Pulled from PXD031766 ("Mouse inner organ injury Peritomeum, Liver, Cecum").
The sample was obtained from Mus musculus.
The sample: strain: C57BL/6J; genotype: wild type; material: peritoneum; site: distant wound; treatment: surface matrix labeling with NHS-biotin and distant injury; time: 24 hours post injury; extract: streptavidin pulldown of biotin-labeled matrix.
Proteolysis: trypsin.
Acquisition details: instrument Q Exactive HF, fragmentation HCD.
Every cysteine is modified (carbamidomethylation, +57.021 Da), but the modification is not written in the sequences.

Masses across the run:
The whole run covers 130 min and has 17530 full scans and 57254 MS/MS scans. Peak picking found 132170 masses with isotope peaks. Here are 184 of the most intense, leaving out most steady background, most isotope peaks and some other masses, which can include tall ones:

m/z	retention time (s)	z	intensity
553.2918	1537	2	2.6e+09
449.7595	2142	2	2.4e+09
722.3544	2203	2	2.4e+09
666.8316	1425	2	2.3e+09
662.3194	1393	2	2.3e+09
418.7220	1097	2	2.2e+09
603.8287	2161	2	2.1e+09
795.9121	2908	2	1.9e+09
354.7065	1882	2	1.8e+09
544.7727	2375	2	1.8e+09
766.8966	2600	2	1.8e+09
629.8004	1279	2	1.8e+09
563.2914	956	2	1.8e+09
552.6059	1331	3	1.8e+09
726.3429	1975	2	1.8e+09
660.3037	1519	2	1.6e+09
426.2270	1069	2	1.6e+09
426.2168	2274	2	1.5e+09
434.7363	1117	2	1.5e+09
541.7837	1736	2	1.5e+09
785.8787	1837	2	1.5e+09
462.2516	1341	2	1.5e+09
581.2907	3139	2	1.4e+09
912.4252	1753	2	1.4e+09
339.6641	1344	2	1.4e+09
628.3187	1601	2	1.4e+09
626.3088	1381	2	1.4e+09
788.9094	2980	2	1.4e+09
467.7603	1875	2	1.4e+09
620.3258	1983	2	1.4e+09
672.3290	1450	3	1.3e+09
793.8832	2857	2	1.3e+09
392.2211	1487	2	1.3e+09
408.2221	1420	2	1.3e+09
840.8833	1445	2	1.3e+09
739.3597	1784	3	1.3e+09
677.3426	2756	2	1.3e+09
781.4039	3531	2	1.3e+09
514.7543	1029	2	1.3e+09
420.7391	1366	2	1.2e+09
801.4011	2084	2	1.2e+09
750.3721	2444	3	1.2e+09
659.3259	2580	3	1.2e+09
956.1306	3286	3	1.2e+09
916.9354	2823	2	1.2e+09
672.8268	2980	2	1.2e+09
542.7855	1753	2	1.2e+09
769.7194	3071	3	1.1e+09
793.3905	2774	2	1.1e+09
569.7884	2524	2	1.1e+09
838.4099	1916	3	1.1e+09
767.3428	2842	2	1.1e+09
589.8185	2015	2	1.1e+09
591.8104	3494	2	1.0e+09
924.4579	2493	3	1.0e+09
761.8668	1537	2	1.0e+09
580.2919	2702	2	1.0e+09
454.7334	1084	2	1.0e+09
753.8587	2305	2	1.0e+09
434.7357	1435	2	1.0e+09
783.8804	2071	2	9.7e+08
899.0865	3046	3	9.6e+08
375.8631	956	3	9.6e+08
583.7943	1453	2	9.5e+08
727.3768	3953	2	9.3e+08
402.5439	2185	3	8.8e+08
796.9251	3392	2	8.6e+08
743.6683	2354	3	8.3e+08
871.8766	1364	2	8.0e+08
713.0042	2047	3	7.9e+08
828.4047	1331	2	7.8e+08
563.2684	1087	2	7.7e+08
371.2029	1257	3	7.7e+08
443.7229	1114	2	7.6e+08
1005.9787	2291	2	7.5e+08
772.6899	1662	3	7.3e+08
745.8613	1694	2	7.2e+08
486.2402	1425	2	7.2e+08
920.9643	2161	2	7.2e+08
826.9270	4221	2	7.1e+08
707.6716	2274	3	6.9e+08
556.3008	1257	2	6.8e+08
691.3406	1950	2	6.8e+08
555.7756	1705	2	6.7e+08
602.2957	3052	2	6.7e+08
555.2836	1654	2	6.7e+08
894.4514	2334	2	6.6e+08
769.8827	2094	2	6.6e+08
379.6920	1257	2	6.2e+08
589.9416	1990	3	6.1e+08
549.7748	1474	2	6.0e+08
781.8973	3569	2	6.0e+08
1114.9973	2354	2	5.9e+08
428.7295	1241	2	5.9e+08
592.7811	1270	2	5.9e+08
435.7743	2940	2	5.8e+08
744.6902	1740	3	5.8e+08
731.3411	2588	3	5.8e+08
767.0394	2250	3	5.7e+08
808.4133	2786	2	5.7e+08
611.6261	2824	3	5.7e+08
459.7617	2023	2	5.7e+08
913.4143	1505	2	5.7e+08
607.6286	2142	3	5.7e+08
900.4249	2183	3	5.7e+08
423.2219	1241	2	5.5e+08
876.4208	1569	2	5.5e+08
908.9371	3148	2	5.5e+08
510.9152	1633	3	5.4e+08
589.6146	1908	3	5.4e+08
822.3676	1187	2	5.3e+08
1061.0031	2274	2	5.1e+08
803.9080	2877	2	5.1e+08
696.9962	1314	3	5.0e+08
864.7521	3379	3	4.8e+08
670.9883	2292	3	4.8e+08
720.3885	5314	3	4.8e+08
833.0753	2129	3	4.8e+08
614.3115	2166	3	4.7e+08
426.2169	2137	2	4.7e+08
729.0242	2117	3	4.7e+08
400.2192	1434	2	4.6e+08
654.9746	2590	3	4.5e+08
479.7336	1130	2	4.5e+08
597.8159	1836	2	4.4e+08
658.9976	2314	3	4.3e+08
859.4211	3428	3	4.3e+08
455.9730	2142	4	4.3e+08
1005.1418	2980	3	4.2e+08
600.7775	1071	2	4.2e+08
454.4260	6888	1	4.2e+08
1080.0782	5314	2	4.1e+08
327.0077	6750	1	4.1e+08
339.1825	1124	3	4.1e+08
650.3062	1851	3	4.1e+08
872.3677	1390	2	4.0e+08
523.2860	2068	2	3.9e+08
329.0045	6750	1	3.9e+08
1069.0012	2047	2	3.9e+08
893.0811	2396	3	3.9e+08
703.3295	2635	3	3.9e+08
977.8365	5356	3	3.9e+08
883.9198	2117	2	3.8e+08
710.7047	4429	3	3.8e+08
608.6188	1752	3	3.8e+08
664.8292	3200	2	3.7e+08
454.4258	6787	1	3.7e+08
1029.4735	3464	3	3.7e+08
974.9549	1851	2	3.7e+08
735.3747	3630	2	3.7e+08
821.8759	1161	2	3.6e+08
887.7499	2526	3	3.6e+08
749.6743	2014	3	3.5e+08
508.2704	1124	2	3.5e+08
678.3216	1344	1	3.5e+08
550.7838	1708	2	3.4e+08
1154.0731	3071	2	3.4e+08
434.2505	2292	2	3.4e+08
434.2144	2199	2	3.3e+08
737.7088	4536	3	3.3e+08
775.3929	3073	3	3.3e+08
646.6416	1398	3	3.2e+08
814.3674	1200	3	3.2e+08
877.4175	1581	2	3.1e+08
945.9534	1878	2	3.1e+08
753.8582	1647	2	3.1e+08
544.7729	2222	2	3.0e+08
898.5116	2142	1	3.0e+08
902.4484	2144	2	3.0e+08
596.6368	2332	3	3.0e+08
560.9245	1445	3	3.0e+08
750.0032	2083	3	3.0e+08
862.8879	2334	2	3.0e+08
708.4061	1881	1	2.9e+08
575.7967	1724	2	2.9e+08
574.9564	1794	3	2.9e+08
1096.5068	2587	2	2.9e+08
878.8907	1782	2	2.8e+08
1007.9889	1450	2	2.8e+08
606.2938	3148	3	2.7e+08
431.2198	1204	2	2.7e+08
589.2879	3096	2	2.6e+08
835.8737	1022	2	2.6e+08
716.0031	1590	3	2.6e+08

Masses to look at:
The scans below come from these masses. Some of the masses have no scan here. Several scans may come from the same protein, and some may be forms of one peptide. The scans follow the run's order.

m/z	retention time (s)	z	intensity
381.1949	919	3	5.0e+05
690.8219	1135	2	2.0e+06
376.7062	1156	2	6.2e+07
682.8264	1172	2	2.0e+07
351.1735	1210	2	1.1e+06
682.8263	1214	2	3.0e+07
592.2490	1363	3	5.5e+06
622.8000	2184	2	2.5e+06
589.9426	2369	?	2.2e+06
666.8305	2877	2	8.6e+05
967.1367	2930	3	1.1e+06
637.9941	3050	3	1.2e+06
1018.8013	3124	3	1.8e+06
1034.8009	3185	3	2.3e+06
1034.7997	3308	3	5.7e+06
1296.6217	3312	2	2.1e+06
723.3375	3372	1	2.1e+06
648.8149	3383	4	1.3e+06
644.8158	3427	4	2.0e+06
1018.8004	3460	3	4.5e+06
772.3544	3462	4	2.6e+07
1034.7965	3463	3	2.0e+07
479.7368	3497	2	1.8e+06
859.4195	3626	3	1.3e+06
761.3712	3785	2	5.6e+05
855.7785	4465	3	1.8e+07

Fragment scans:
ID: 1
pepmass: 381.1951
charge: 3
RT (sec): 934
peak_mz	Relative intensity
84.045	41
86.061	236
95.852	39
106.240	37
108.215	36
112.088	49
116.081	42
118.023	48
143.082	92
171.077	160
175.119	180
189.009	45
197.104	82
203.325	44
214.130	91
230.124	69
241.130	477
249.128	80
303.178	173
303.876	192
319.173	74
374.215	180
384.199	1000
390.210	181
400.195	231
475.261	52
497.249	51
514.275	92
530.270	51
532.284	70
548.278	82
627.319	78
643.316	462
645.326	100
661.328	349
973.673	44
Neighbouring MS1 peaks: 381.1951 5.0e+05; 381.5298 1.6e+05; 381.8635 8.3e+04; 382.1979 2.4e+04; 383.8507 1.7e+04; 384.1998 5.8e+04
Labelled peaks: 175.12 y1+ +R; 303.18 y3+ +GA; 374.22 y4+ +A; 475.26 y5+ +T; 532.28 y6+ +G; 645.33 y7+ +P[+15.9949]; 214.13 b2+ +GR; 384.20 b4+ +P[+15.9949]G; 497.25 b5+ +P[+15.9949]; 249.13 b5++; 514.28 y6-H2O+; 627.32 y7-H2O+; 197.10 b2-NH3+; 143.08 P[+15.9949]G-CO internal; 171.08 P[+15.9949]G internal; 112.09 immonium R-NH3
Likeliest peptide: GRP[+15.9949]GP[+15.9949]P[+15.9949]GTAGAR
Certainty: 0.75

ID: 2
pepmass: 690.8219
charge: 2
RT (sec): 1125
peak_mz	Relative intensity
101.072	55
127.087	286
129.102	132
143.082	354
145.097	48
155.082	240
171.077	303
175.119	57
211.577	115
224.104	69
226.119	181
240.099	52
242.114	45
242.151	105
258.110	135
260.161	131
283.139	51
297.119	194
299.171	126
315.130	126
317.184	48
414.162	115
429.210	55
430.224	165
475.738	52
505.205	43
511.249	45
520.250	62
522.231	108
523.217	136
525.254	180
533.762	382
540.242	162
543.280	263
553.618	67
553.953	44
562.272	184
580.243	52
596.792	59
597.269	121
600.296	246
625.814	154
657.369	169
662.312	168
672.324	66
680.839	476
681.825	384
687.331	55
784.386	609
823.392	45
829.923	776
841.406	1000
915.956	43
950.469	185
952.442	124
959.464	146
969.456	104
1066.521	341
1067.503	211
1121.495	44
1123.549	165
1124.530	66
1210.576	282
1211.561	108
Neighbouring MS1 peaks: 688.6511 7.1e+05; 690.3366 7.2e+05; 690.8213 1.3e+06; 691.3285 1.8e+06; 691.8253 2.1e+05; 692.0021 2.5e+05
Labelled peaks: 260.16 y2+ +P[+15.9949]K; 317.18 y3+ +G; 430.22 y4+ +P[+15.9949]; 543.28 y5+ +P[+15.9949]; 600.30 y6+ +G; 687.33 y7+ +S; 784.39 y8+ +P; 841.41 y9+ +G; 969.46 y10+ +Q; 1066.52 y11+ +P; 533.76 y11++; 1123.55 y12+ +G; 562.27 y12++; 1210.58 y13+ +S; 662.31 y14++ +P[+15.9949]; 171.08 b2+ +GP[+15.9949]; 258.11 b3+ +S; 315.13 b4+ +G; 540.24 b6+ +PQ; 597.27 b7+ +G; 1121.50 b13+; 129.10 y1-H2O+; 242.15 y2-H2O+; 299.17 y3-H2O+; 823.39 y9-H2O+; 952.44 y10-NH3+; 525.25 y11-NH3++; 596.79 y13-H2O++; 240.10 b3-H2O+; 297.12 b4-H2O+; 522.23 b6-H2O+; 523.22 b6-NH3+; 580.24 b7-NH3+; 143.08 a2+; 681.83 precursor-H2O++; 127.09 GP-CO internal; 155.08 GP internal; 224.10 SGP-H2O internal; 226.12 PQ internal; 242.11 SGP internal; 283.14 GPQ internal; 101.07 immonium Q
Likeliest peptide: GP[+15.9949]SGPQGPSGP[+15.9949]P[+15.9949]GP[+15.9949]K
Certainty: 0.75

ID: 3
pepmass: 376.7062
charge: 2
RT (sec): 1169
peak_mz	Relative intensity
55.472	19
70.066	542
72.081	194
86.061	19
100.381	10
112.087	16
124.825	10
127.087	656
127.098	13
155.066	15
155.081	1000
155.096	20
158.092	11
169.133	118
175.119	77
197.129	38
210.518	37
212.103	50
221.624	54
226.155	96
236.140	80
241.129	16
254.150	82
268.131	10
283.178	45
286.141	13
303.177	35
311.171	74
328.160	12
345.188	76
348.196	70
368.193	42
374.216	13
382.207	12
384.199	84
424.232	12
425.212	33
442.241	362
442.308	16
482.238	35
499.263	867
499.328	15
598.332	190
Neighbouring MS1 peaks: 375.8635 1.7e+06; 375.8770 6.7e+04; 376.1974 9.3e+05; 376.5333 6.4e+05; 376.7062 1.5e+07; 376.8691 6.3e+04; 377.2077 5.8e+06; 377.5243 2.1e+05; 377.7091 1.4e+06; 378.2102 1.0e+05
Labelled peaks: 175.12 y1+ +R; 345.19 y3+ +P[+15.9949]G; 442.24 y4+ +P; 221.62 y4++; 499.26 y5+ +G; 598.33 y6+ +V; 348.20 y7++ +P; 155.08 b2+ +GP; 254.15 b3+ +V; 311.17 b4+ +G; 158.09 y1-NH3+; 328.16 y3-NH3+; 424.23 y4-H2O+; 425.21 y4-NH3+; 482.24 y5-NH3+; 236.14 b3-H2O+; 127.09 a2+; 226.16 a3+; 283.18 a4+; 368.19 precursor-NH3++; 169.13 PV-CO internal; 197.13 PV internal; 268.13 GPP[+15.9949] internal; 70.07 immonium P; 72.08 immonium V; 112.09 immonium R-NH3
Likeliest peptide: GPVGPP[+15.9949]GR
Certainty: 0.75

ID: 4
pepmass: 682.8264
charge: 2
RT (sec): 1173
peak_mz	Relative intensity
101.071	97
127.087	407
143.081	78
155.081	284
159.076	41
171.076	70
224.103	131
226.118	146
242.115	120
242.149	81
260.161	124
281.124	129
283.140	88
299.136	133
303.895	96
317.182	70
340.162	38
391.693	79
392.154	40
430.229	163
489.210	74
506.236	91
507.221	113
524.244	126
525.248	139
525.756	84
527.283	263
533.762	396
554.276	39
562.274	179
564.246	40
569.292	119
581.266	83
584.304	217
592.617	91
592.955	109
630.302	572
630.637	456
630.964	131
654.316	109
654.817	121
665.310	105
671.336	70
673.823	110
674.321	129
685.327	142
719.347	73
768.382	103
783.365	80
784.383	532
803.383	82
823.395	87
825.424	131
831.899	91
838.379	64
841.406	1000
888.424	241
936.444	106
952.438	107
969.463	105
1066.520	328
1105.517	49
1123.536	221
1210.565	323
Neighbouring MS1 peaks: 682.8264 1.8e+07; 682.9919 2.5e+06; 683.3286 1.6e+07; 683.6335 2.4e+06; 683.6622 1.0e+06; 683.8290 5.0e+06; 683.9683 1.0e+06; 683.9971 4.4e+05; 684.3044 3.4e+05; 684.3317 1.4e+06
Labelled peaks: 260.16 y2+ +P[+15.9949]K; 317.18 y3+ +G; 430.23 y4+ +P[+15.9949]; 527.28 y5+ +P; 584.30 y6+ +G; 671.34 y7+ +S; 784.38 y8+ +P[+15.9949]; 841.41 y9+ +G; 969.46 y10+ +Q; 1066.52 y11+ +P; 533.76 y11++; 1123.54 y12+ +G; 562.27 y12++; 1210.57 y13+ +S; 654.32 y14++ +P; 155.08 b2+ +GP; 242.12 b3+ +S; 299.14 b4+ +G; 524.24 b6+ +PQ; 581.27 b7+ +G; 242.15 y2-H2O+; 823.40 y9-H2O+; 952.44 y10-NH3+; 525.25 y11-NH3++; 1105.52 y12-H2O+; 224.10 b3-H2O+; 281.12 b4-H2O+; 506.24 b6-H2O+; 507.22 b6-NH3+; 564.25 b7-NH3+; 127.09 a2+; 673.82 precursor-H2O++; 143.08 GP[+15.9949]-CO internal; 171.08 GP[+15.9949] internal; 226.12 PQ internal; 283.14 GPQ internal; 340.16 GPQG internal; 101.07 immonium Q; 654.82 y14++ M+1; 674.32 precursor-H2O++ M+1
Likeliest peptide: GPSGPQGP[+15.9949]SGPP[+15.9949]GP[+15.9949]K
Certainty: 0.75

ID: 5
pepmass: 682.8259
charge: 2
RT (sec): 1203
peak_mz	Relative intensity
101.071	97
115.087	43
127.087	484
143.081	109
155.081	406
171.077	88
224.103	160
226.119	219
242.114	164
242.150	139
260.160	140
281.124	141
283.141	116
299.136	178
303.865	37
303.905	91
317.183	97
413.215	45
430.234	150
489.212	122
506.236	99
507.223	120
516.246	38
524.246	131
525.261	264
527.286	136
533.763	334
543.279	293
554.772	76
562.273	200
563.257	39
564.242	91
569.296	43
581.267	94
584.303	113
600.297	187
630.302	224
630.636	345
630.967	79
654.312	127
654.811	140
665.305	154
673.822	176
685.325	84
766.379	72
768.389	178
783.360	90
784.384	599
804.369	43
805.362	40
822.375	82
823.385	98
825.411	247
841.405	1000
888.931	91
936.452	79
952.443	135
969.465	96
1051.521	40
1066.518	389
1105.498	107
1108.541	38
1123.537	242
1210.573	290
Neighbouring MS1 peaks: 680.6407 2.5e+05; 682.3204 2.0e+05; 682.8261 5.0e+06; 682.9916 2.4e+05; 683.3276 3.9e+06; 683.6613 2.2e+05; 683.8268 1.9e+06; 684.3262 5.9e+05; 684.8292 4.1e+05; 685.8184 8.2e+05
Labelled peaks: 260.16 y2+ +P[+15.9949]K; 317.18 y3+ +G; 430.23 y4+ +P[+15.9949]; 543.28 y5+ +P[+15.9949]; 600.30 y6+ +G; 784.38 y8+ +PS; 841.41 y9+ +G; 969.47 y10+ +Q; 1066.52 y11+ +P; 533.76 y11++; 1123.54 y12+ +G; 562.27 y12++; 1210.57 y13+ +S; 654.31 y14++ +P; 155.08 b2+ +GP; 242.11 b3+ +S; 299.14 b4+ +G; 524.25 b6+ +PQ; 581.27 b7+ +G; 822.38 b10+ +PSG; 1105.50 b13+ +P[+15.9949]P[+15.9949]G; 242.15 y2-H2O+; 766.38 y8-H2O+; 952.44 y10-NH3+; 224.10 b3-H2O+; 281.12 b4-H2O+; 506.24 b6-H2O+; 507.22 b6-NH3+; 563.26 b7-H2O+; 564.24 b7-NH3+; 804.37 b10-H2O+; 127.09 a2+; 673.82 precursor-H2O++; 143.08 GP[+15.9949]-CO internal; 171.08 GP[+15.9949] internal; 226.12 PQ internal; 283.14 GPQ internal; 101.07 immonium Q; 654.81 y14++ M+1
Likeliest peptide: GPSGPQGPSGP[+15.9949]P[+15.9949]GP[+15.9949]K
Certainty: 0.75

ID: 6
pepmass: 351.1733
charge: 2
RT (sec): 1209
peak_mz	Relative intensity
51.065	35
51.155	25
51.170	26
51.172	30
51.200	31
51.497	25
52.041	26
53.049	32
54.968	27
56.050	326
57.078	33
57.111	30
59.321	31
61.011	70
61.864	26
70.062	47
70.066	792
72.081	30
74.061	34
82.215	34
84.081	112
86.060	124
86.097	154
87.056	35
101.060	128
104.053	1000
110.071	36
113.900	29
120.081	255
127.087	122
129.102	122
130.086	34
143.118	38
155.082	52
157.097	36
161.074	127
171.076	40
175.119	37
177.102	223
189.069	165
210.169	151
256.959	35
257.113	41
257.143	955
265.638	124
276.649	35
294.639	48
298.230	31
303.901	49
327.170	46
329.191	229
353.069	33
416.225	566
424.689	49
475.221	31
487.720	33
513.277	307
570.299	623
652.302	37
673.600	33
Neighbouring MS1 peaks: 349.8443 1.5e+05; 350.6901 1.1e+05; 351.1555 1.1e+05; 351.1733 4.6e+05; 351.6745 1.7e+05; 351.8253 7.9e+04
Labelled peaks: 175.12 y1+ +R; 329.19 y3+ +GP; 416.23 y4+ +S; 513.28 y5+ +P; 257.14 y5++; 570.30 y6+ +G; 189.07 b2+ +MG; 276.65 y6-H2O++; 161.07 a2+; 127.09 GP-CO internal; 155.08 GP internal; 70.07 immonium P; 104.05 immonium M
Likeliest peptide: MGPSGPR
Certainty: 0.95

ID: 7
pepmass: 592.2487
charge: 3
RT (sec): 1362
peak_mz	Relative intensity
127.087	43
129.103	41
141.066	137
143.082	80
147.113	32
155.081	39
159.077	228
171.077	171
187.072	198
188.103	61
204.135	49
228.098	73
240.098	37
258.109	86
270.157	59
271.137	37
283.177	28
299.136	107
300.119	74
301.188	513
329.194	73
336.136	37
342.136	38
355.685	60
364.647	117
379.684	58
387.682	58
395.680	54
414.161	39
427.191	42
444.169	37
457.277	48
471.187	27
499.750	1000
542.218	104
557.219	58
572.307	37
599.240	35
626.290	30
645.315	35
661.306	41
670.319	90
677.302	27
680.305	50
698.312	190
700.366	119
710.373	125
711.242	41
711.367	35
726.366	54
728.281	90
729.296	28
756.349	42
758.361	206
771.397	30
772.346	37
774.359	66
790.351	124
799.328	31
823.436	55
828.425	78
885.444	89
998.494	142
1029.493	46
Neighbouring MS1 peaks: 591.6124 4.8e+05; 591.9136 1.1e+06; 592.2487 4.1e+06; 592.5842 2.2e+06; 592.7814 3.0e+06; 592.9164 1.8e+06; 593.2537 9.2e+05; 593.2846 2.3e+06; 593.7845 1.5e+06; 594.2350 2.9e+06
Labelled peaks: 677.30 y6+; 790.35 y7+ +P[+15.9949]; 395.68 y7++; 187.07 b2+ +GE; 300.12 b3+ +P[+15.9949]; 444.17 b5+ +GS; 557.22 b6+ +P[+15.9949]; 270.16 y2-H2O+; 271.14 y2-NH3+; 159.08 a2+
Likeliest peptide: GEP[+15.9949]GSP[+15.9949]GENGAP[+15.9949]GQM[+15.9949]GP[+15.9949]R
Certainty: 0.40

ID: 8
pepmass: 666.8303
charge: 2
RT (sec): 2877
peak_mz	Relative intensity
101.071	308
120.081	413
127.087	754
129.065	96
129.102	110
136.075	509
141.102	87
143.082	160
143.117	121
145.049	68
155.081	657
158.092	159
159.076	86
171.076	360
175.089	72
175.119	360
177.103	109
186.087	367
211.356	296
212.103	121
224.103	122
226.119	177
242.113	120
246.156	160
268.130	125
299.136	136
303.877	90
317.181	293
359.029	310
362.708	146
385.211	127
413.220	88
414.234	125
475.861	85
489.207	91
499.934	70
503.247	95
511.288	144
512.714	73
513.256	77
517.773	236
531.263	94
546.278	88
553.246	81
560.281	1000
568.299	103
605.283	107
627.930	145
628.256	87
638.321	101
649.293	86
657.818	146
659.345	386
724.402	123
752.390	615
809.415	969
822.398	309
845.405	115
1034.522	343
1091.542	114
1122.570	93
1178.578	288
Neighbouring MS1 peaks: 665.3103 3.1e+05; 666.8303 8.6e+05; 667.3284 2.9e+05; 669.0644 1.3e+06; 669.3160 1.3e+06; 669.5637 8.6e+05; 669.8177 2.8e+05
Labelled peaks: 414.23 y4+; 511.29 y5+ +P; 752.39 y8+ +PSG; 809.42 y9+ +G; 1034.52 y11+ +PQ; 517.77 y11++; 1091.54 y12+ +G; 546.28 y12++; 1178.58 y13+ +S; 638.32 y14++ +P; 155.08 b2+ +GP; 242.11 b3+ +S; 299.14 b4+ +G; 129.10 y1-H2O+; 224.10 b3-H2O+; 127.09 a2+; 657.82 precursor-H2O++; 268.13 GPP[+15.9949] internal; 101.07 immonium Q
Likeliest peptide: GPSGPQGPSGPP[+15.9949]GPK
Certainty: 0.50
Other contenders: GPSGPQGPSGPPGP[+15.9949]K (0.25)
Too few site-determining ions to place the modification firmly.

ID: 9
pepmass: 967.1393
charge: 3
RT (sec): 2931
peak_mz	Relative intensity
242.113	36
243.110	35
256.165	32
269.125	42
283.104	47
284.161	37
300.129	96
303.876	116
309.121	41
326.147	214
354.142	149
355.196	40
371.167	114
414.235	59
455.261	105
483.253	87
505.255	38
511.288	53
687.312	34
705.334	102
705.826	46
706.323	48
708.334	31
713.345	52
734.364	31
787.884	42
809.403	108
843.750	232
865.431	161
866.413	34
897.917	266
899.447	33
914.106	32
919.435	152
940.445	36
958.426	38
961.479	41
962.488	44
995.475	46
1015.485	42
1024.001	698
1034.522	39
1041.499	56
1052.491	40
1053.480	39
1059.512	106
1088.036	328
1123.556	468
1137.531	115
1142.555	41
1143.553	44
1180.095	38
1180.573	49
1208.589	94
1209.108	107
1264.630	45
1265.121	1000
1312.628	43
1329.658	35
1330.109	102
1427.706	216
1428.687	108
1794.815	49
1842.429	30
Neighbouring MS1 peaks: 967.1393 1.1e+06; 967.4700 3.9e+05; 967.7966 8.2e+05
Labelled peaks: 414.24 y4+; 511.29 y5+ +P; 809.40 y9+; 1034.52 y11+ +PQ; 865.43 y19++; 1024.00 y22++ +P[+15.9949]GF; 1059.51 y23++ +A; 1088.04 y24++ +G; 1123.56 y25++ +A; 1180.10 y26++ +I; 1208.59 y27++ +G; 1265.12 y28++ +P[+15.9949]; 243.11 b3+ +GAN; 300.13 b4+ +G; 371.17 b5+ +A; 284.16 y3-NH3+; 1015.49 y22-NH3++; 283.10 b4-NH3+; 354.14 b5-NH3+; 708.33 b9-NH3+; 961.48 precursor-NH3+++; 242.11 GAP[+15.9949] internal; 355.20 AP[+15.9949]GI internal; 483.25 P[+15.9949]GIAGA internal
Likeliest peptide: GANGAP[+15.9949]GIAGAP[+15.9949]GFP[+15.9949]GARGPSGPQGPSGPP[+15.9949]GPK
Certainty: 0.35

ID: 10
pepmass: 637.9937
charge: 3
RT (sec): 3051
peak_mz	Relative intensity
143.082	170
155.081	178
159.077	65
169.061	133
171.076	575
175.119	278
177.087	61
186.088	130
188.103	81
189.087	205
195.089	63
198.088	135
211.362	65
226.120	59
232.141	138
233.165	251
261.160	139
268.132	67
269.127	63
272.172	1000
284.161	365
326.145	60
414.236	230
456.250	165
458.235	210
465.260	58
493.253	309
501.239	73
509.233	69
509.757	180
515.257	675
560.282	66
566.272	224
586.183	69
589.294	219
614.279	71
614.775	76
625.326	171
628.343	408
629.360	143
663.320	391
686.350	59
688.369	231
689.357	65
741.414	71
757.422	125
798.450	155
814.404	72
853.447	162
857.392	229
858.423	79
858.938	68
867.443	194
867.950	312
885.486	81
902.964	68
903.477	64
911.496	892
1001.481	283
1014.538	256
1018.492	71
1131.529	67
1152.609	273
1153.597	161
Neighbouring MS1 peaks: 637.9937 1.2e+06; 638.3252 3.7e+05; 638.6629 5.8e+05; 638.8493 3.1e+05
Labelled peaks: 175.12 y1+ +R; 232.14 y2+ +G; 458.24 y4+ +PE; 515.26 y5+ +G; 628.34 y6+ +I; 798.45 y8+ +GL; 911.50 y9+ +P[+15.9949]; 456.25 y9++; 1152.61 y12+ +P[+15.9949]GA; 625.33 y13++ +P; 195.09 b2+ +GH; 493.25 b5+ +QGL; 663.32 b7+ +P[+15.9949]G; 1001.48 b11+; 501.24 b11++; 465.26 a5+; 268.13 P[+15.9949]GP internal; 284.16 GLP[+15.9949] internal; 509.23 P[+15.9949]GPP[+15.9949]GA internal
Likeliest peptide: GHQGLP[+15.9949]GPP[+15.9949]GAP[+15.9949]GLIGPEGR
Certainty: 0.70

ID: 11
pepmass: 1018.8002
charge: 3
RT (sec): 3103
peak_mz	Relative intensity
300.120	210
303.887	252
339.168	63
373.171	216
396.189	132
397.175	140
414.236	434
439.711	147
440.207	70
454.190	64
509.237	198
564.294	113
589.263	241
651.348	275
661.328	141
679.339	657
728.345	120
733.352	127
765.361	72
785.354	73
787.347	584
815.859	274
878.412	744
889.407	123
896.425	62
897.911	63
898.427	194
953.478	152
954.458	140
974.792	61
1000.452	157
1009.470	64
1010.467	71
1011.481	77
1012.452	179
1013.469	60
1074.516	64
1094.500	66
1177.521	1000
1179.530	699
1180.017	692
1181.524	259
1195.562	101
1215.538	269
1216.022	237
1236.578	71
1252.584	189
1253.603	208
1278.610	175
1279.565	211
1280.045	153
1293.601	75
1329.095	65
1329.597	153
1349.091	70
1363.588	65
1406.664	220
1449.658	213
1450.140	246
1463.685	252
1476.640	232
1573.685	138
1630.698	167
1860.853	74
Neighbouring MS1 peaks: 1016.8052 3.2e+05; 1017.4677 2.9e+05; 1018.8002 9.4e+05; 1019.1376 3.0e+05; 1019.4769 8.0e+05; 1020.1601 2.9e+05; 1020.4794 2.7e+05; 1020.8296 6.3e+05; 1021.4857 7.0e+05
Labelled peaks: 1195.56 y13+; 679.34 b8+; 1074.52 b12+; 1278.61 b14+ +GF; 1406.66 b15+ +Q; 1463.69 b16+ +G; 1177.52 y13-H2O+; 1363.59 y15-H2O+; 1476.64 y16-H2O+; 1573.69 y17-H2O+; 787.35 y17-H2O++; 815.86 y18-H2O++; 1094.50 y23-H2O++; 1179.53 y25-H2O++; 1180.02 y25-NH3++; 1215.54 y26-NH3++; 1349.09 y29-NH3++; 661.33 b8-H2O+; 651.35 a8+; 300.12 P[+15.9949]GE internal; 339.17 P[+15.9949]PGA internal; 396.19 P[+15.9949]GPQ internal; 454.19 P[+15.9949]GEPG internal; 509.24 P[+15.9949]GP[+15.9949]PGA internal
Likeliest peptide: GLP[+15.9949]GP[+15.9949]PGAP[+15.9949]GPQGFQGPP[+15.9949]GEPGEPGGSGPMGPR
Certainty: 0.20
Other contenders: GLP[+15.9949]GPP[+15.9949]GAP[+15.9949]GPQGFQGP[+15.9949]PGEPGEPGGSGPMGPR (0.10)
Too few site-determining ions to place the modification firmly.

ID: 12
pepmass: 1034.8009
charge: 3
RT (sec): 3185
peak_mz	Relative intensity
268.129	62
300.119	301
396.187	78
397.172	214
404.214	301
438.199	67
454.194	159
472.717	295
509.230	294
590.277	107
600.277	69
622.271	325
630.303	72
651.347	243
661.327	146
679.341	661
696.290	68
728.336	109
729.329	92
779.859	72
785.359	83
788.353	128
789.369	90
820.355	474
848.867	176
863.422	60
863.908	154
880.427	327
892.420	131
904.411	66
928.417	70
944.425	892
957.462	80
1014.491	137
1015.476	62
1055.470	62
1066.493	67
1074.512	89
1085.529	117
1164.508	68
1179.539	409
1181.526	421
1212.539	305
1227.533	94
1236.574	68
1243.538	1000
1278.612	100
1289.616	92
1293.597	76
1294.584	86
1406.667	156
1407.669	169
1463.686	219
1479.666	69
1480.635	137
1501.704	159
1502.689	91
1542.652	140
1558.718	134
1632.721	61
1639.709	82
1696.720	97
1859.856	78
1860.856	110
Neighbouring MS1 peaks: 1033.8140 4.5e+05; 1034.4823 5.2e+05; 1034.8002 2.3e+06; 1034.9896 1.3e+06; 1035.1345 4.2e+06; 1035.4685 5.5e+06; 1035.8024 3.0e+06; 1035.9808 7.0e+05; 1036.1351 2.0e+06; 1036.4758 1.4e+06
Labelled peaks: 630.30 y6+; 944.43 y10+; 472.72 y10++; 1243.54 y13+ +P[+15.9949]GE; 622.27 y13++; 1542.65 y16+ +P[+15.9949]GE; 1639.71 y17+ +P; 820.36 y17++; 1696.72 y18+ +G; 848.87 y18++; 1212.54 y25++; 679.34 b8+; 1074.51 b12+; 1278.61 b14+ +GF; 1406.67 b15+ +Q; 1463.69 b16+ +G; 1859.86 b20+; 880.43 y10-CH4SO+; 1055.47 y11-H2O+; 1066.49 y12-CH4SO+; 1179.54 y13-CH4SO+; 590.28 y13-CH4SO++; 788.35 y17-CH4SO++; 1632.72 y18-CH4SO+; 661.33 b8-H2O+; 651.35 a8+; 268.13 P[+15.9949]GP internal; 300.12 P[+15.9949]GE internal; 396.19 P[+15.9949]GPQ internal; 397.17 PP[+15.9949]GE internal; 438.20 P[+15.9949]GPP[+15.9949]G internal; 600.28 P[+15.9949]GPQGF internal; 1407.67 b15+ M+1; 1860.86 b20+ M+1
Likeliest peptide: GLP[+15.9949]GPP[+15.9949]GAP[+15.9949]GPQGFQGPP[+15.9949]GEP[+15.9949]GEP[+15.9949]GGSGPM[+15.9949]GPR
Certainty: 0.30

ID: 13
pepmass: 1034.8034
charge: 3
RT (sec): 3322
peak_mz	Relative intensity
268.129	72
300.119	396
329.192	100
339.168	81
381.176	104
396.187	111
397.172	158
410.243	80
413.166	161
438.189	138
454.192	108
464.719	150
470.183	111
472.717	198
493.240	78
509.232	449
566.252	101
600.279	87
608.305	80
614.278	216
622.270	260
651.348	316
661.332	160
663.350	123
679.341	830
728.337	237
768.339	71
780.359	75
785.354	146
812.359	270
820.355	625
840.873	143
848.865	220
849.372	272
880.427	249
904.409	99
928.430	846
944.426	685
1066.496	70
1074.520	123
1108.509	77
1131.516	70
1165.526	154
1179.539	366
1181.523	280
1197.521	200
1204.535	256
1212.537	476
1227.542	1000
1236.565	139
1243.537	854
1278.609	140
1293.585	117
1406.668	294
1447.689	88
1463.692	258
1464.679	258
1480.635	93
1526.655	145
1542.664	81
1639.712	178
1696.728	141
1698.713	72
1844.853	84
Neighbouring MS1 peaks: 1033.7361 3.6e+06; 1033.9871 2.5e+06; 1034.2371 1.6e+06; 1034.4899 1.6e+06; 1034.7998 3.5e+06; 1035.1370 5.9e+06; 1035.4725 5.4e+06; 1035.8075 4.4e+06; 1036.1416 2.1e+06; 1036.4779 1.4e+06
Labelled peaks: 329.19 y3+ +GPR; 928.43 y10+; 464.72 y10++; 1227.54 y13+ +P[+15.9949]GE; 614.28 y13++; 1526.66 y16+ +P[+15.9949]GE; 1639.71 y17+ +P[+15.9949]; 820.36 y17++; 1696.73 y18+ +G; 848.87 y18++; 1212.54 y25++; 608.31 b7+; 679.34 b8+ +A; 1074.52 b12+; 1278.61 b14+ +GF; 1406.67 b15+ +Q; 1463.69 b16+ +G; 661.33 b8-H2O+; 651.35 a8+; 268.13 P[+15.9949]GP internal; 300.12 P[+15.9949]GE internal; 339.17 PP[+15.9949]GA internal; 381.18 P[+15.9949]GPP[+15.9949] internal; 396.19 P[+15.9949]GPQ internal; 397.17 P[+15.9949]GEP internal; 413.17 P[+15.9949]P[+15.9949]GE internal; 454.19 P[+15.9949]GEPG internal; 509.23 P[+15.9949]GPP[+15.9949]GA internal; 600.28 P[+15.9949]GPQGF internal; 849.37 y18++ M+1
Likeliest peptide: GLP[+15.9949]GPP[+15.9949]GAP[+15.9949]GPQGFQGP[+15.9949]P[+15.9949]GEP[+15.9949]GEPGGSGPM[+15.9949]GPR
Certainty: 0.15
Other contenders: GLP[+15.9949]GP[+15.9949]PGAP[+15.9949]GPQGFQGP[+15.9949]P[+15.9949]GEP[+15.9949]GEP[+15.9949]GGSGPMGPR (0.10); GLP[+15.9949]GP[+15.9949]PGAP[+15.9949]GPQGFQGPP[+15.9949]GEP[+15.9949]GEP[+15.9949]GGSGPM[+15.9949]GPR (0.05)
Too few site-determining ions to place the modification firmly.

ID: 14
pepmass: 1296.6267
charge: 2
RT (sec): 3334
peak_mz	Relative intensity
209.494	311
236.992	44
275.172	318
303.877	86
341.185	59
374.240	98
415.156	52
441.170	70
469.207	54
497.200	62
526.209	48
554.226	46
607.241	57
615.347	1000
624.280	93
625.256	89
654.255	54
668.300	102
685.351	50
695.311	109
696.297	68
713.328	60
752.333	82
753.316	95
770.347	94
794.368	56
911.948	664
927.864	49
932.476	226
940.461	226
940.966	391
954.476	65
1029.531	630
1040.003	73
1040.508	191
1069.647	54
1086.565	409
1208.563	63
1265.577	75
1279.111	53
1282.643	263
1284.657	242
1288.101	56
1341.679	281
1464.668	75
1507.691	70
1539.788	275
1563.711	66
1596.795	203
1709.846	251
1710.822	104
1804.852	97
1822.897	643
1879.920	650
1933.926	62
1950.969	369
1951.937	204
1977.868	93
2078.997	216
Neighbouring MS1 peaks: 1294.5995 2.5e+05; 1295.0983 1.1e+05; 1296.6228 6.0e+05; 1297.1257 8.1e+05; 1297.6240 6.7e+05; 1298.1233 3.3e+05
Labelled peaks: 275.17 y3+ +GAK; 374.24 y4+ +V; 615.35 y7+ +P[+15.9949]GA; 932.48 y10+ +P[+15.9949]GF; 1029.53 y11+ +P; 1086.57 y12+ +G; 1284.66 y14+ +PT; 1341.68 y15+ +G; 1539.79 y17+ +PT; 1596.80 y18+ +G; 1709.85 y19+ +P[+15.9949]; 1822.90 y20+ +P[+15.9949]; 911.95 y20++; 1879.92 y21+ +G; 940.46 y21++; 1950.97 y22+ +A; 2079.00 y24+ +GA; 1040.00 y24++; 415.16 b5+; 713.33 b9+; 770.35 b10+ +G; 1563.71 b19+; 1977.87 b23+; 1804.85 y20-H2O+; 1933.93 y22-NH3+; 497.20 b6-NH3+; 554.23 b7-NH3+; 624.28 b8-H2O+; 625.26 b8-NH3+; 695.31 b9-H2O+; 696.30 b9-NH3+; 752.33 b10-H2O+; 753.32 b10-NH3+; 1288.10 precursor-NH3++; 940.97 y21++ M+1
Likeliest peptide: GNDGAVGAAGP[+15.9949]P[+15.9949]GPTGPTGPP[+15.9949]GFP[+15.9949]GAVGAK
Certainty: 0.75

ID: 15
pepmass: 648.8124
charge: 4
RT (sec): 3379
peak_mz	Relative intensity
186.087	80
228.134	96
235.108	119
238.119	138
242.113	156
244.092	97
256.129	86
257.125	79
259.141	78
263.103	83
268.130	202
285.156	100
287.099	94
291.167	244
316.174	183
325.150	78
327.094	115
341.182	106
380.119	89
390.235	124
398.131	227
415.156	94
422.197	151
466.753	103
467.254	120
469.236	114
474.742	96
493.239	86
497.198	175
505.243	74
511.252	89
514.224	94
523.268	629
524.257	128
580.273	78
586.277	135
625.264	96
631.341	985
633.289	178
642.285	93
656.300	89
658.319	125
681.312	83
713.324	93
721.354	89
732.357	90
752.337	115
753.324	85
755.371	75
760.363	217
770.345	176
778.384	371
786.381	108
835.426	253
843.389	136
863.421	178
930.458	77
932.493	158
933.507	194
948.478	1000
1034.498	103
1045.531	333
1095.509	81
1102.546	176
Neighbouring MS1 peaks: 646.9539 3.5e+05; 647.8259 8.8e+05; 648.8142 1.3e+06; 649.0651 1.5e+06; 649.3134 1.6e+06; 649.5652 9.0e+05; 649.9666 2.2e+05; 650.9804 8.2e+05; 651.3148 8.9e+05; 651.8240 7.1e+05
Labelled peaks: no assignments
Likeliest peptide: not identified

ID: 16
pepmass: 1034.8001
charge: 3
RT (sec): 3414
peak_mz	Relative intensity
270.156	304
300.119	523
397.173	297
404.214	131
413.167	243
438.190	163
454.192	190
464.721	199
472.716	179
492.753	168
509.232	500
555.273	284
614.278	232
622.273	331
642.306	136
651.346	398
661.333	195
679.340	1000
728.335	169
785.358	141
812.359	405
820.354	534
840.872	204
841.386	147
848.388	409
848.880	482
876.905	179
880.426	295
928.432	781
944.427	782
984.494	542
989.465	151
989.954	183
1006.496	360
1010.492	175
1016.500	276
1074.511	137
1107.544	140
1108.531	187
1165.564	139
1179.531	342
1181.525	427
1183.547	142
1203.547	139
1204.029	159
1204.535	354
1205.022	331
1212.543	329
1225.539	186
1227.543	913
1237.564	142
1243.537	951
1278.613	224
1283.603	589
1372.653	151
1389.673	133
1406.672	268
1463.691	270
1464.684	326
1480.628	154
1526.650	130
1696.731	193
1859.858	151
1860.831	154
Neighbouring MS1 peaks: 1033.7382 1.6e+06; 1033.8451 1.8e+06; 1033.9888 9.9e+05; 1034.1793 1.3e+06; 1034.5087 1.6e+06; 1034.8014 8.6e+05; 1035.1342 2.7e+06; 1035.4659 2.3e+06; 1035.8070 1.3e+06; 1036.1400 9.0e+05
Labelled peaks: 928.43 y10+; 464.72 y10++; 1227.54 y13+ +P[+15.9949]GE; 614.28 y13++; 1526.65 y16+ +P[+15.9949]GE; 820.35 y17++ +P[+15.9949]; 1696.73 y18+ +G; 848.88 y18++; 1212.54 y25++; 679.34 b8+; 1074.51 b12+; 1278.61 b14+ +GF; 1406.67 b15+ +Q; 1463.69 b16+ +G; 1204.03 y25-NH3++; 661.33 b8-H2O+; 651.35 a8+; 300.12 P[+15.9949]GE internal; 397.17 P[+15.9949]GEP internal; 413.17 P[+15.9949]P[+15.9949]GE internal; 454.19 P[+15.9949]GEPG internal; 509.23 P[+15.9949]GPP[+15.9949]GA internal; 1204.54 y25-NH3++ M+1; 1464.68 b16+ M+1
Likeliest peptide: GLP[+15.9949]GPP[+15.9949]GAP[+15.9949]GPQGFQGP[+15.9949]P[+15.9949]GEP[+15.9949]GEPGGSGPM[+15.9949]GPR
Certainty: 0.10
Other contenders: GLP[+15.9949]GP[+15.9949]PGAP[+15.9949]GPQGFQGPP[+15.9949]GEP[+15.9949]GEP[+15.9949]GGSGPM[+15.9949]GPR (0.10); GLP[+15.9949]GP[+15.9949]PGAP[+15.9949]GPQGFQGP[+15.9949]P[+15.9949]GEP[+15.9949]GEP[+15.9949]GGSGPMGPR (0.05)
Too few site-determining ions to place the modification firmly.

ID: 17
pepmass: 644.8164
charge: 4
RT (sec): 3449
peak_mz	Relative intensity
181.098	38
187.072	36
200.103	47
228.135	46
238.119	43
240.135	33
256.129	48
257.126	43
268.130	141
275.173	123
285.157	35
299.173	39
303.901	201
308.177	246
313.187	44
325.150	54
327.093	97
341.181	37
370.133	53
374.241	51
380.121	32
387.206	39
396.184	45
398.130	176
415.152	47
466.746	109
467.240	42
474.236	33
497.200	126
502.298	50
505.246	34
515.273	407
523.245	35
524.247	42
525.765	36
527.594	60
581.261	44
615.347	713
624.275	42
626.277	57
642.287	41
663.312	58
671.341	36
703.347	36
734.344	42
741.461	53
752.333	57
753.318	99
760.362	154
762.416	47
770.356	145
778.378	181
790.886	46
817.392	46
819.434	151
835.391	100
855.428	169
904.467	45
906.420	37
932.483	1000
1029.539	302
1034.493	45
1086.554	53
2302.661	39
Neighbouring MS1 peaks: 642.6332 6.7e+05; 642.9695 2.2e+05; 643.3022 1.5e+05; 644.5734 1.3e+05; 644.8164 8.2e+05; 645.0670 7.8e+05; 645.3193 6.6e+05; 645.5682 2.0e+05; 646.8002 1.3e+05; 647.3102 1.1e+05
Labelled peaks: 275.17 y3+ +GAK; 374.24 y4+ +V; 502.30 y6+ +GA; 615.35 y7+ +P[+15.9949]; 308.18 y7++; 762.42 y8+ +F; 819.43 y9+ +G; 932.48 y10+ +P[+15.9949]; 466.75 y10++; 1029.54 y11+ +P; 515.27 y11++; 1086.55 y12+ +G; 671.34 y15++ +GPT; 855.43 y19++; 415.15 b5+; 642.29 b8+ +VGA; 327.09 b4-NH3+; 398.13 b5-NH3+; 497.20 b6-NH3+; 624.28 b8-H2O+; 752.33 b10-H2O+; 753.32 b10-NH3+; 200.10 GAA internal; 228.14 GAV internal; 238.12 GPT-H2O internal; 256.13 GPT internal; 257.13 GAAG internal; 268.13 GPP[+15.9949] internal; 285.16 GAVG internal; 299.17 AVGA internal; 325.15 GPP[+15.9949]G internal; 341.18 P[+15.9949]GAV internal
Likeliest peptide: GNDGAVGAAGPP[+15.9949]GPTGPTGPP[+15.9949]GFP[+15.9949]GAVGAK
Certainty: 0.60
Other contenders: GNDGAVGAAGPPGP[+15.9949]TGPTGPP[+15.9949]GFP[+15.9949]GAVGAK (0.10)
Too few site-determining ions to place the modification firmly.

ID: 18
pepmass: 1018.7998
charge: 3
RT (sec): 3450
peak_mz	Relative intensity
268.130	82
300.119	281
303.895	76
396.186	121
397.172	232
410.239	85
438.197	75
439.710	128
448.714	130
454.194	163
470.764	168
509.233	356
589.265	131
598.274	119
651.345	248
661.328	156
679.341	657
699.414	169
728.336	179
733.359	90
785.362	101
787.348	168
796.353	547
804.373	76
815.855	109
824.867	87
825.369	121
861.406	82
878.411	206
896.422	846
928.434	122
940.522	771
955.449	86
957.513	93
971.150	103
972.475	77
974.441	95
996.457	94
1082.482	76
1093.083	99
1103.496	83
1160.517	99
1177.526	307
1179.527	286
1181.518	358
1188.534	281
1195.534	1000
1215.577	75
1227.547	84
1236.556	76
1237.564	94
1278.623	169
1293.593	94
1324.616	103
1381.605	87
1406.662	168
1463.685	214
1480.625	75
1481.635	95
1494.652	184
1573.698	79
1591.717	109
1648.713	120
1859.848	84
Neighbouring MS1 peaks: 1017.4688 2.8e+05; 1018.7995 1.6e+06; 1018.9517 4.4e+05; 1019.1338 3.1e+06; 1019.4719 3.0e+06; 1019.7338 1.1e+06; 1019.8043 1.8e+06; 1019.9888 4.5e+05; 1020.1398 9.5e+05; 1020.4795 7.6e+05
Labelled peaks: 1195.53 y13+; 598.27 y13++; 1324.62 y14+ +E; 1381.61 y15+ +G; 1494.65 y16+ +P[+15.9949]; 1591.72 y17+ +P; 796.35 y17++; 1648.71 y18+ +G; 824.87 y18++; 1103.50 y23++; 1188.53 y25++ +P[+15.9949]G; 679.34 b8+; 1278.62 b14+; 1406.66 b15+ +Q; 1463.69 b16+ +G; 1859.85 b20+; 1177.53 y13-H2O+; 589.27 y13-H2O++; 1573.70 y17-H2O+; 787.35 y17-H2O++; 815.86 y18-H2O++; 1179.53 y25-H2O++; 661.33 b8-H2O+; 928.43 b11-H2O+; 651.35 a8+; 300.12 P[+15.9949]GE internal; 396.19 P[+15.9949]GPQ internal; 397.17 PP[+15.9949]GE internal; 438.20 P[+15.9949]GPP[+15.9949]G internal; 454.19 P[+15.9949]GEPG internal; 509.23 P[+15.9949]GPP[+15.9949]GA internal; 825.37 y18++ M+1
Likeliest peptide: GLP[+15.9949]GPP[+15.9949]GAP[+15.9949]GPQGFQGPP[+15.9949]GEPGEPGGSGPMGPR
Certainty: 0.35

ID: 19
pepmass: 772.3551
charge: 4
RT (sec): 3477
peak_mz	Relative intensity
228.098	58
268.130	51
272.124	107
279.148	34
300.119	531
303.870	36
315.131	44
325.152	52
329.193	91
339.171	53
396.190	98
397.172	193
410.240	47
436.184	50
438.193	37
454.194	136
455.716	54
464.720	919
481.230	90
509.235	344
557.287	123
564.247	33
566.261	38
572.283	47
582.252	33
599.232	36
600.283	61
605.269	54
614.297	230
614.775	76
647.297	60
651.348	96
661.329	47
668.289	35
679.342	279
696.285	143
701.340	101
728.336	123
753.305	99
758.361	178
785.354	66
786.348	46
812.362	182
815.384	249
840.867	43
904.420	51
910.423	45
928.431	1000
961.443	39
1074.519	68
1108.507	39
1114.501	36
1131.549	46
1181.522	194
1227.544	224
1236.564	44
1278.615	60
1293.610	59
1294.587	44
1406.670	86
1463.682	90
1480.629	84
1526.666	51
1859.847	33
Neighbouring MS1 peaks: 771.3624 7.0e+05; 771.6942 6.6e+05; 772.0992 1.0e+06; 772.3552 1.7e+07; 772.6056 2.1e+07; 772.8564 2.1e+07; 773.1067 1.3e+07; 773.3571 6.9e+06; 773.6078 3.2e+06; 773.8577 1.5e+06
Labelled peaks: 329.19 y3+ +GPR; 557.29 y5+ +PM; 279.15 y5++; 701.34 y7+ +SG; 758.36 y8+ +G; 815.38 y9+ +G; 928.43 y10+ +P[+15.9949]; 464.72 y10++; 1114.50 y12+ +GE; 1227.54 y13+ +P[+15.9949]; 1526.67 y16+ +P[+15.9949]GE; 812.36 y17++ +P; 840.87 y18++ +G; 679.34 b8+; 1074.52 b12+; 1131.55 b13+ +G; 1278.62 b14+ +F; 1406.67 b15+ +Q; 1463.68 b16+ +G; 1859.85 b20+; 910.42 y10-H2O+; 455.72 y10-H2O++; 605.27 y13-H2O++; 661.33 b8-H2O+; 651.35 a8+; 228.10 P[+15.9949]GG internal; 268.13 P[+15.9949]GP internal; 300.12 P[+15.9949]GE internal; 315.13 P[+15.9949]GGS internal; 325.15 GPP[+15.9949]G internal; 396.19 P[+15.9949]GPQ internal; 397.17 PP[+15.9949]GE internal; 509.24 P[+15.9949]GPP[+15.9949]GA internal; 599.23 P[+15.9949]GEP[+15.9949]GE internal; 600.28 P[+15.9949]GPQGF internal
Likeliest peptide: GLP[+15.9949]GPP[+15.9949]GAP[+15.9949]GPQGFQGPP[+15.9949]GEP[+15.9949]GEP[+15.9949]GGSGPMGPR
Certainty: 0.55

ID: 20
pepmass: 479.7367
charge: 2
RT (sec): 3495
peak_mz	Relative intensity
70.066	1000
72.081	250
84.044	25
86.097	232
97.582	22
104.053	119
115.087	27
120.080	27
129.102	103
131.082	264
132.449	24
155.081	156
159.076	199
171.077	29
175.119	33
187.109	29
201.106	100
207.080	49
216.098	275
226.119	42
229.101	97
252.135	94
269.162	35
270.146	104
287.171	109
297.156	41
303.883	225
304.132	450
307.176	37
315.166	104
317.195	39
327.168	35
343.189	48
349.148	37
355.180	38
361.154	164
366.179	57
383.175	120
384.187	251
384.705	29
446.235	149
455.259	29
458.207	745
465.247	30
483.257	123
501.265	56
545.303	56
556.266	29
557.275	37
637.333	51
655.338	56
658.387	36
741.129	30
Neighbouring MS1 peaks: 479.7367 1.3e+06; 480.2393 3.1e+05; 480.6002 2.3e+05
Labelled peaks: 207.08 y2+ +MG; 304.13 y3+ +P; 361.15 y4+ +G; 458.21 y5+ +P; 557.28 y6+ +V; 159.08 b2+ +SA; 216.10 b3+ +G; 315.17 b4+ +V; 501.27 b6+ +SV; 655.34 b8+ +PG; 297.16 b4-H2O+; 384.19 b5-H2O+; 483.26 b6-H2O+; 637.33 b8-H2O+; 131.08 a2+; 287.17 a4+; 155.08 PG internal; 187.11 VS internal; 201.11 PM-CO internal; 229.10 PM internal; 252.14 PGP internal; 383.18 PGPM internal; 70.07 immonium P; 72.08 immonium V; 104.05 immonium M
Likeliest peptide: SAGVSVPGPMG
Certainty: 0.99

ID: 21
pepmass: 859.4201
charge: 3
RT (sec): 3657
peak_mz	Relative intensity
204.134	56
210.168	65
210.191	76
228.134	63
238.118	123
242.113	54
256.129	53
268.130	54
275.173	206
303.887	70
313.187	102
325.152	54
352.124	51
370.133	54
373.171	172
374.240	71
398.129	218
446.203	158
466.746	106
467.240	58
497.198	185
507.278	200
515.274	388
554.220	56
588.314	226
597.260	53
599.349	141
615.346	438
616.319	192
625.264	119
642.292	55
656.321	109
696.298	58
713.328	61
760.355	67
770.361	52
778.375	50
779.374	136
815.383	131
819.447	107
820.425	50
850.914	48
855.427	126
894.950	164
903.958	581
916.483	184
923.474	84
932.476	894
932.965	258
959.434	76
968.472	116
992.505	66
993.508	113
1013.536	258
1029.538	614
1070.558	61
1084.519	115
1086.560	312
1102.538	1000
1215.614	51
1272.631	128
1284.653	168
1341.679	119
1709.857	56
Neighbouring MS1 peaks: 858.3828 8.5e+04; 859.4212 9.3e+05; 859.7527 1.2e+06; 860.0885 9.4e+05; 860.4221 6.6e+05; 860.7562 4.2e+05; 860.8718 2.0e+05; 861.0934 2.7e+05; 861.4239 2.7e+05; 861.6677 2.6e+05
Labelled peaks: 275.17 y3+ +GAK; 374.24 y4+ +V; 615.35 y7+ +P[+15.9949]GA; 819.45 y9+ +GF; 932.48 y10+ +P[+15.9949]; 466.75 y10++; 1029.54 y11+ +P; 515.27 y11++; 1086.56 y12+ +G; 1284.65 y14+ +PT; 1341.68 y15+ +G; 1709.86 y19+; 855.43 y19++; 903.96 y20++ +P; 642.29 b8+; 713.33 b9+ +A; 894.95 y20-H2O++; 923.47 y21-H2O++; 398.13 b5-NH3+; 497.20 b6-NH3+; 554.22 b7-NH3+; 625.26 b8-NH3+; 696.30 b9-NH3+; 228.13 GAV internal; 238.12 GPT-H2O internal; 242.11 P[+15.9949]GA internal; 256.13 GPT internal; 268.13 GPP[+15.9949] internal; 325.15 GPP[+15.9949]G internal
Likeliest peptide: GNDGAVGAAGPP[+15.9949]GPTGPTGPP[+15.9949]GFP[+15.9949]GAVGAK
Certainty: 0.35

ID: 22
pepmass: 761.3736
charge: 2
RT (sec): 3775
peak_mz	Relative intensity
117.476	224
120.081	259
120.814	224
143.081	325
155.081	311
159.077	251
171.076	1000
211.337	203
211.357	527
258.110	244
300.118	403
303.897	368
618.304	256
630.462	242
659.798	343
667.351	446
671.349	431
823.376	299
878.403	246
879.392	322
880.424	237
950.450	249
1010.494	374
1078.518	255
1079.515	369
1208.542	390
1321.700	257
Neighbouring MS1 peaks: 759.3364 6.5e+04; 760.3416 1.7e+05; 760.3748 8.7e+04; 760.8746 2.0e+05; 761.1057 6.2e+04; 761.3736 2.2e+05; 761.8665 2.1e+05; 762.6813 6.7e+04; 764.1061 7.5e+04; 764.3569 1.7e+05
Labelled peaks: no assignments
Likeliest peptide: no reliable match

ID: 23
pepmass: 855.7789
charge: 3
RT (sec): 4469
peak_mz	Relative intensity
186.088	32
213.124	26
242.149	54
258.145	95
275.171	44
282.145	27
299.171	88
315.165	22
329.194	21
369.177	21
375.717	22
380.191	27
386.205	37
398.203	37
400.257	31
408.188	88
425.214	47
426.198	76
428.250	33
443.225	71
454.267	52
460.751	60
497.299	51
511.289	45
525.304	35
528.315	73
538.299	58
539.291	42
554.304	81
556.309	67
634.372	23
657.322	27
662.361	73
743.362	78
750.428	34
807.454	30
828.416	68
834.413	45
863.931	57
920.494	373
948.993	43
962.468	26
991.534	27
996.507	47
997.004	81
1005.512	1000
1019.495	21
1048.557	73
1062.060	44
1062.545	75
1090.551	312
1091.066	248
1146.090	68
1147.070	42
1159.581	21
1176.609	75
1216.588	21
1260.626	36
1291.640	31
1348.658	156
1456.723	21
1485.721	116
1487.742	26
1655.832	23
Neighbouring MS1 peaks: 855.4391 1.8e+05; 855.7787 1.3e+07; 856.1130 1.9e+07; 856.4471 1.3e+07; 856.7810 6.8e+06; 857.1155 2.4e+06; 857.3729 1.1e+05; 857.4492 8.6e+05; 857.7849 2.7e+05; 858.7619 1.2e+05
Labelled peaks: no assignments
Likeliest peptide: no peptide assigned

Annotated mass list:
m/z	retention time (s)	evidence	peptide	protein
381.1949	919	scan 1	GRP[+15.9949]GP[+15.9949]P[+15.9949]GTAGAR (uncertain)	Col1a1, if the peptide is right
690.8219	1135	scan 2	GP[+15.9949]SGPQGPSGP[+15.9949]P[+15.9949]GP[+15.9949]K (uncertain)	Col1a1, if the peptide is right
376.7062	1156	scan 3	GPVGPP[+15.9949]GR (uncertain)	Col1a1 (or a close relative), if the peptide is right
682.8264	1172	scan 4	GPSGPQGP[+15.9949]SGPP[+15.9949]GP[+15.9949]K (uncertain)	Col1a1, if the peptide is right
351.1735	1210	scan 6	MGPSGPR	Col1a1
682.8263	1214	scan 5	GPSGPQGPSGP[+15.9949]P[+15.9949]GP[+15.9949]K (uncertain)	Col1a1, if the peptide is right
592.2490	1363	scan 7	GEP[+15.9949]GSP[+15.9949]GENGAP[+15.9949]GQM[+15.9949]GP[+15.9949]R (only a guess)	Col1a1, if the peptide is right
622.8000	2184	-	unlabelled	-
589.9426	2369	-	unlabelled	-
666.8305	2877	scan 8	GPSGPQGPSGPP[+15.9949]GPK (uncertain)	Col1a1, if the peptide is right
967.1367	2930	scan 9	GANGAP[+15.9949]GIAGAP[+15.9949]GFP[+15.9949]GARGPSGPQGPSGPP[+15.9949]GPK (only a guess)	Col1a1, if the peptide is right
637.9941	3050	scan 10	GHQGLP[+15.9949]GPP[+15.9949]GAP[+15.9949]GLIGPEGR (uncertain)	a variant or close relative of Col1a1, if the peptide is right
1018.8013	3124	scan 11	GLP[+15.9949]GP[+15.9949]PGAP[+15.9949]GPQGFQGPP[+15.9949]GEPGEPGGSGPMGPR (only a guess)	Col1a1, if the peptide is right
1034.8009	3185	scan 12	GLP[+15.9949]GPP[+15.9949]GAP[+15.9949]GPQGFQGPP[+15.9949]GEP[+15.9949]GEP[+15.9949]GGSGPM[+15.9949]GPR (only a guess)	Col1a1, if the peptide is right
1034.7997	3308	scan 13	GLP[+15.9949]GPP[+15.9949]GAP[+15.9949]GPQGFQGP[+15.9949]P[+15.9949]GEP[+15.9949]GEPGGSGPM[+15.9949]GPR (only a guess)	Col1a1, if the peptide is right
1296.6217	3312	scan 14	GNDGAVGAAGP[+15.9949]P[+15.9949]GPTGPTGPP[+15.9949]GFP[+15.9949]GAVGAK (uncertain)	Col1a1, if the peptide is right
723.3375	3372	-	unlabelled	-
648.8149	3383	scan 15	unlabelled	-
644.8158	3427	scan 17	GNDGAVGAAGPP[+15.9949]GPTGPTGPP[+15.9949]GFP[+15.9949]GAVGAK (uncertain)	Col1a1, if the peptide is right
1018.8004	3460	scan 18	GLP[+15.9949]GPP[+15.9949]GAP[+15.9949]GPQGFQGPP[+15.9949]GEPGEPGGSGPMGPR (only a guess)	Col1a1, if the peptide is right
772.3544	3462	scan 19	GLP[+15.9949]GPP[+15.9949]GAP[+15.9949]GPQGFQGPP[+15.9949]GEP[+15.9949]GEP[+15.9949]GGSGPMGPR (uncertain)	Col1a1, if the peptide is right
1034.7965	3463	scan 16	GLP[+15.9949]GPP[+15.9949]GAP[+15.9949]GPQGFQGP[+15.9949]P[+15.9949]GEP[+15.9949]GEPGGSGPM[+15.9949]GPR (only a guess)	Col1a1, if the peptide is right
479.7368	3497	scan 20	SAGVSVPGPMG	Col1a1
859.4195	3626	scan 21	GNDGAVGAAGPP[+15.9949]GPTGPTGPP[+15.9949]GFP[+15.9949]GAVGAK (only a guess)	Col1a1, if the peptide is right
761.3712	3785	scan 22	unlabelled	-
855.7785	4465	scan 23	unlabelled	-

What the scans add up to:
- Scans 6 and 20: 2 peptides of Collagen alpha-1(I) chain (Col1a1, P11087). These scans cover residues 161-176 of its 1453 residues. Scans 1, 2, 3, 4, 5, 7, 8, 9, 10, 11, 12, 13, 14, 16, 17, 18, 19 and 21 may belong here too.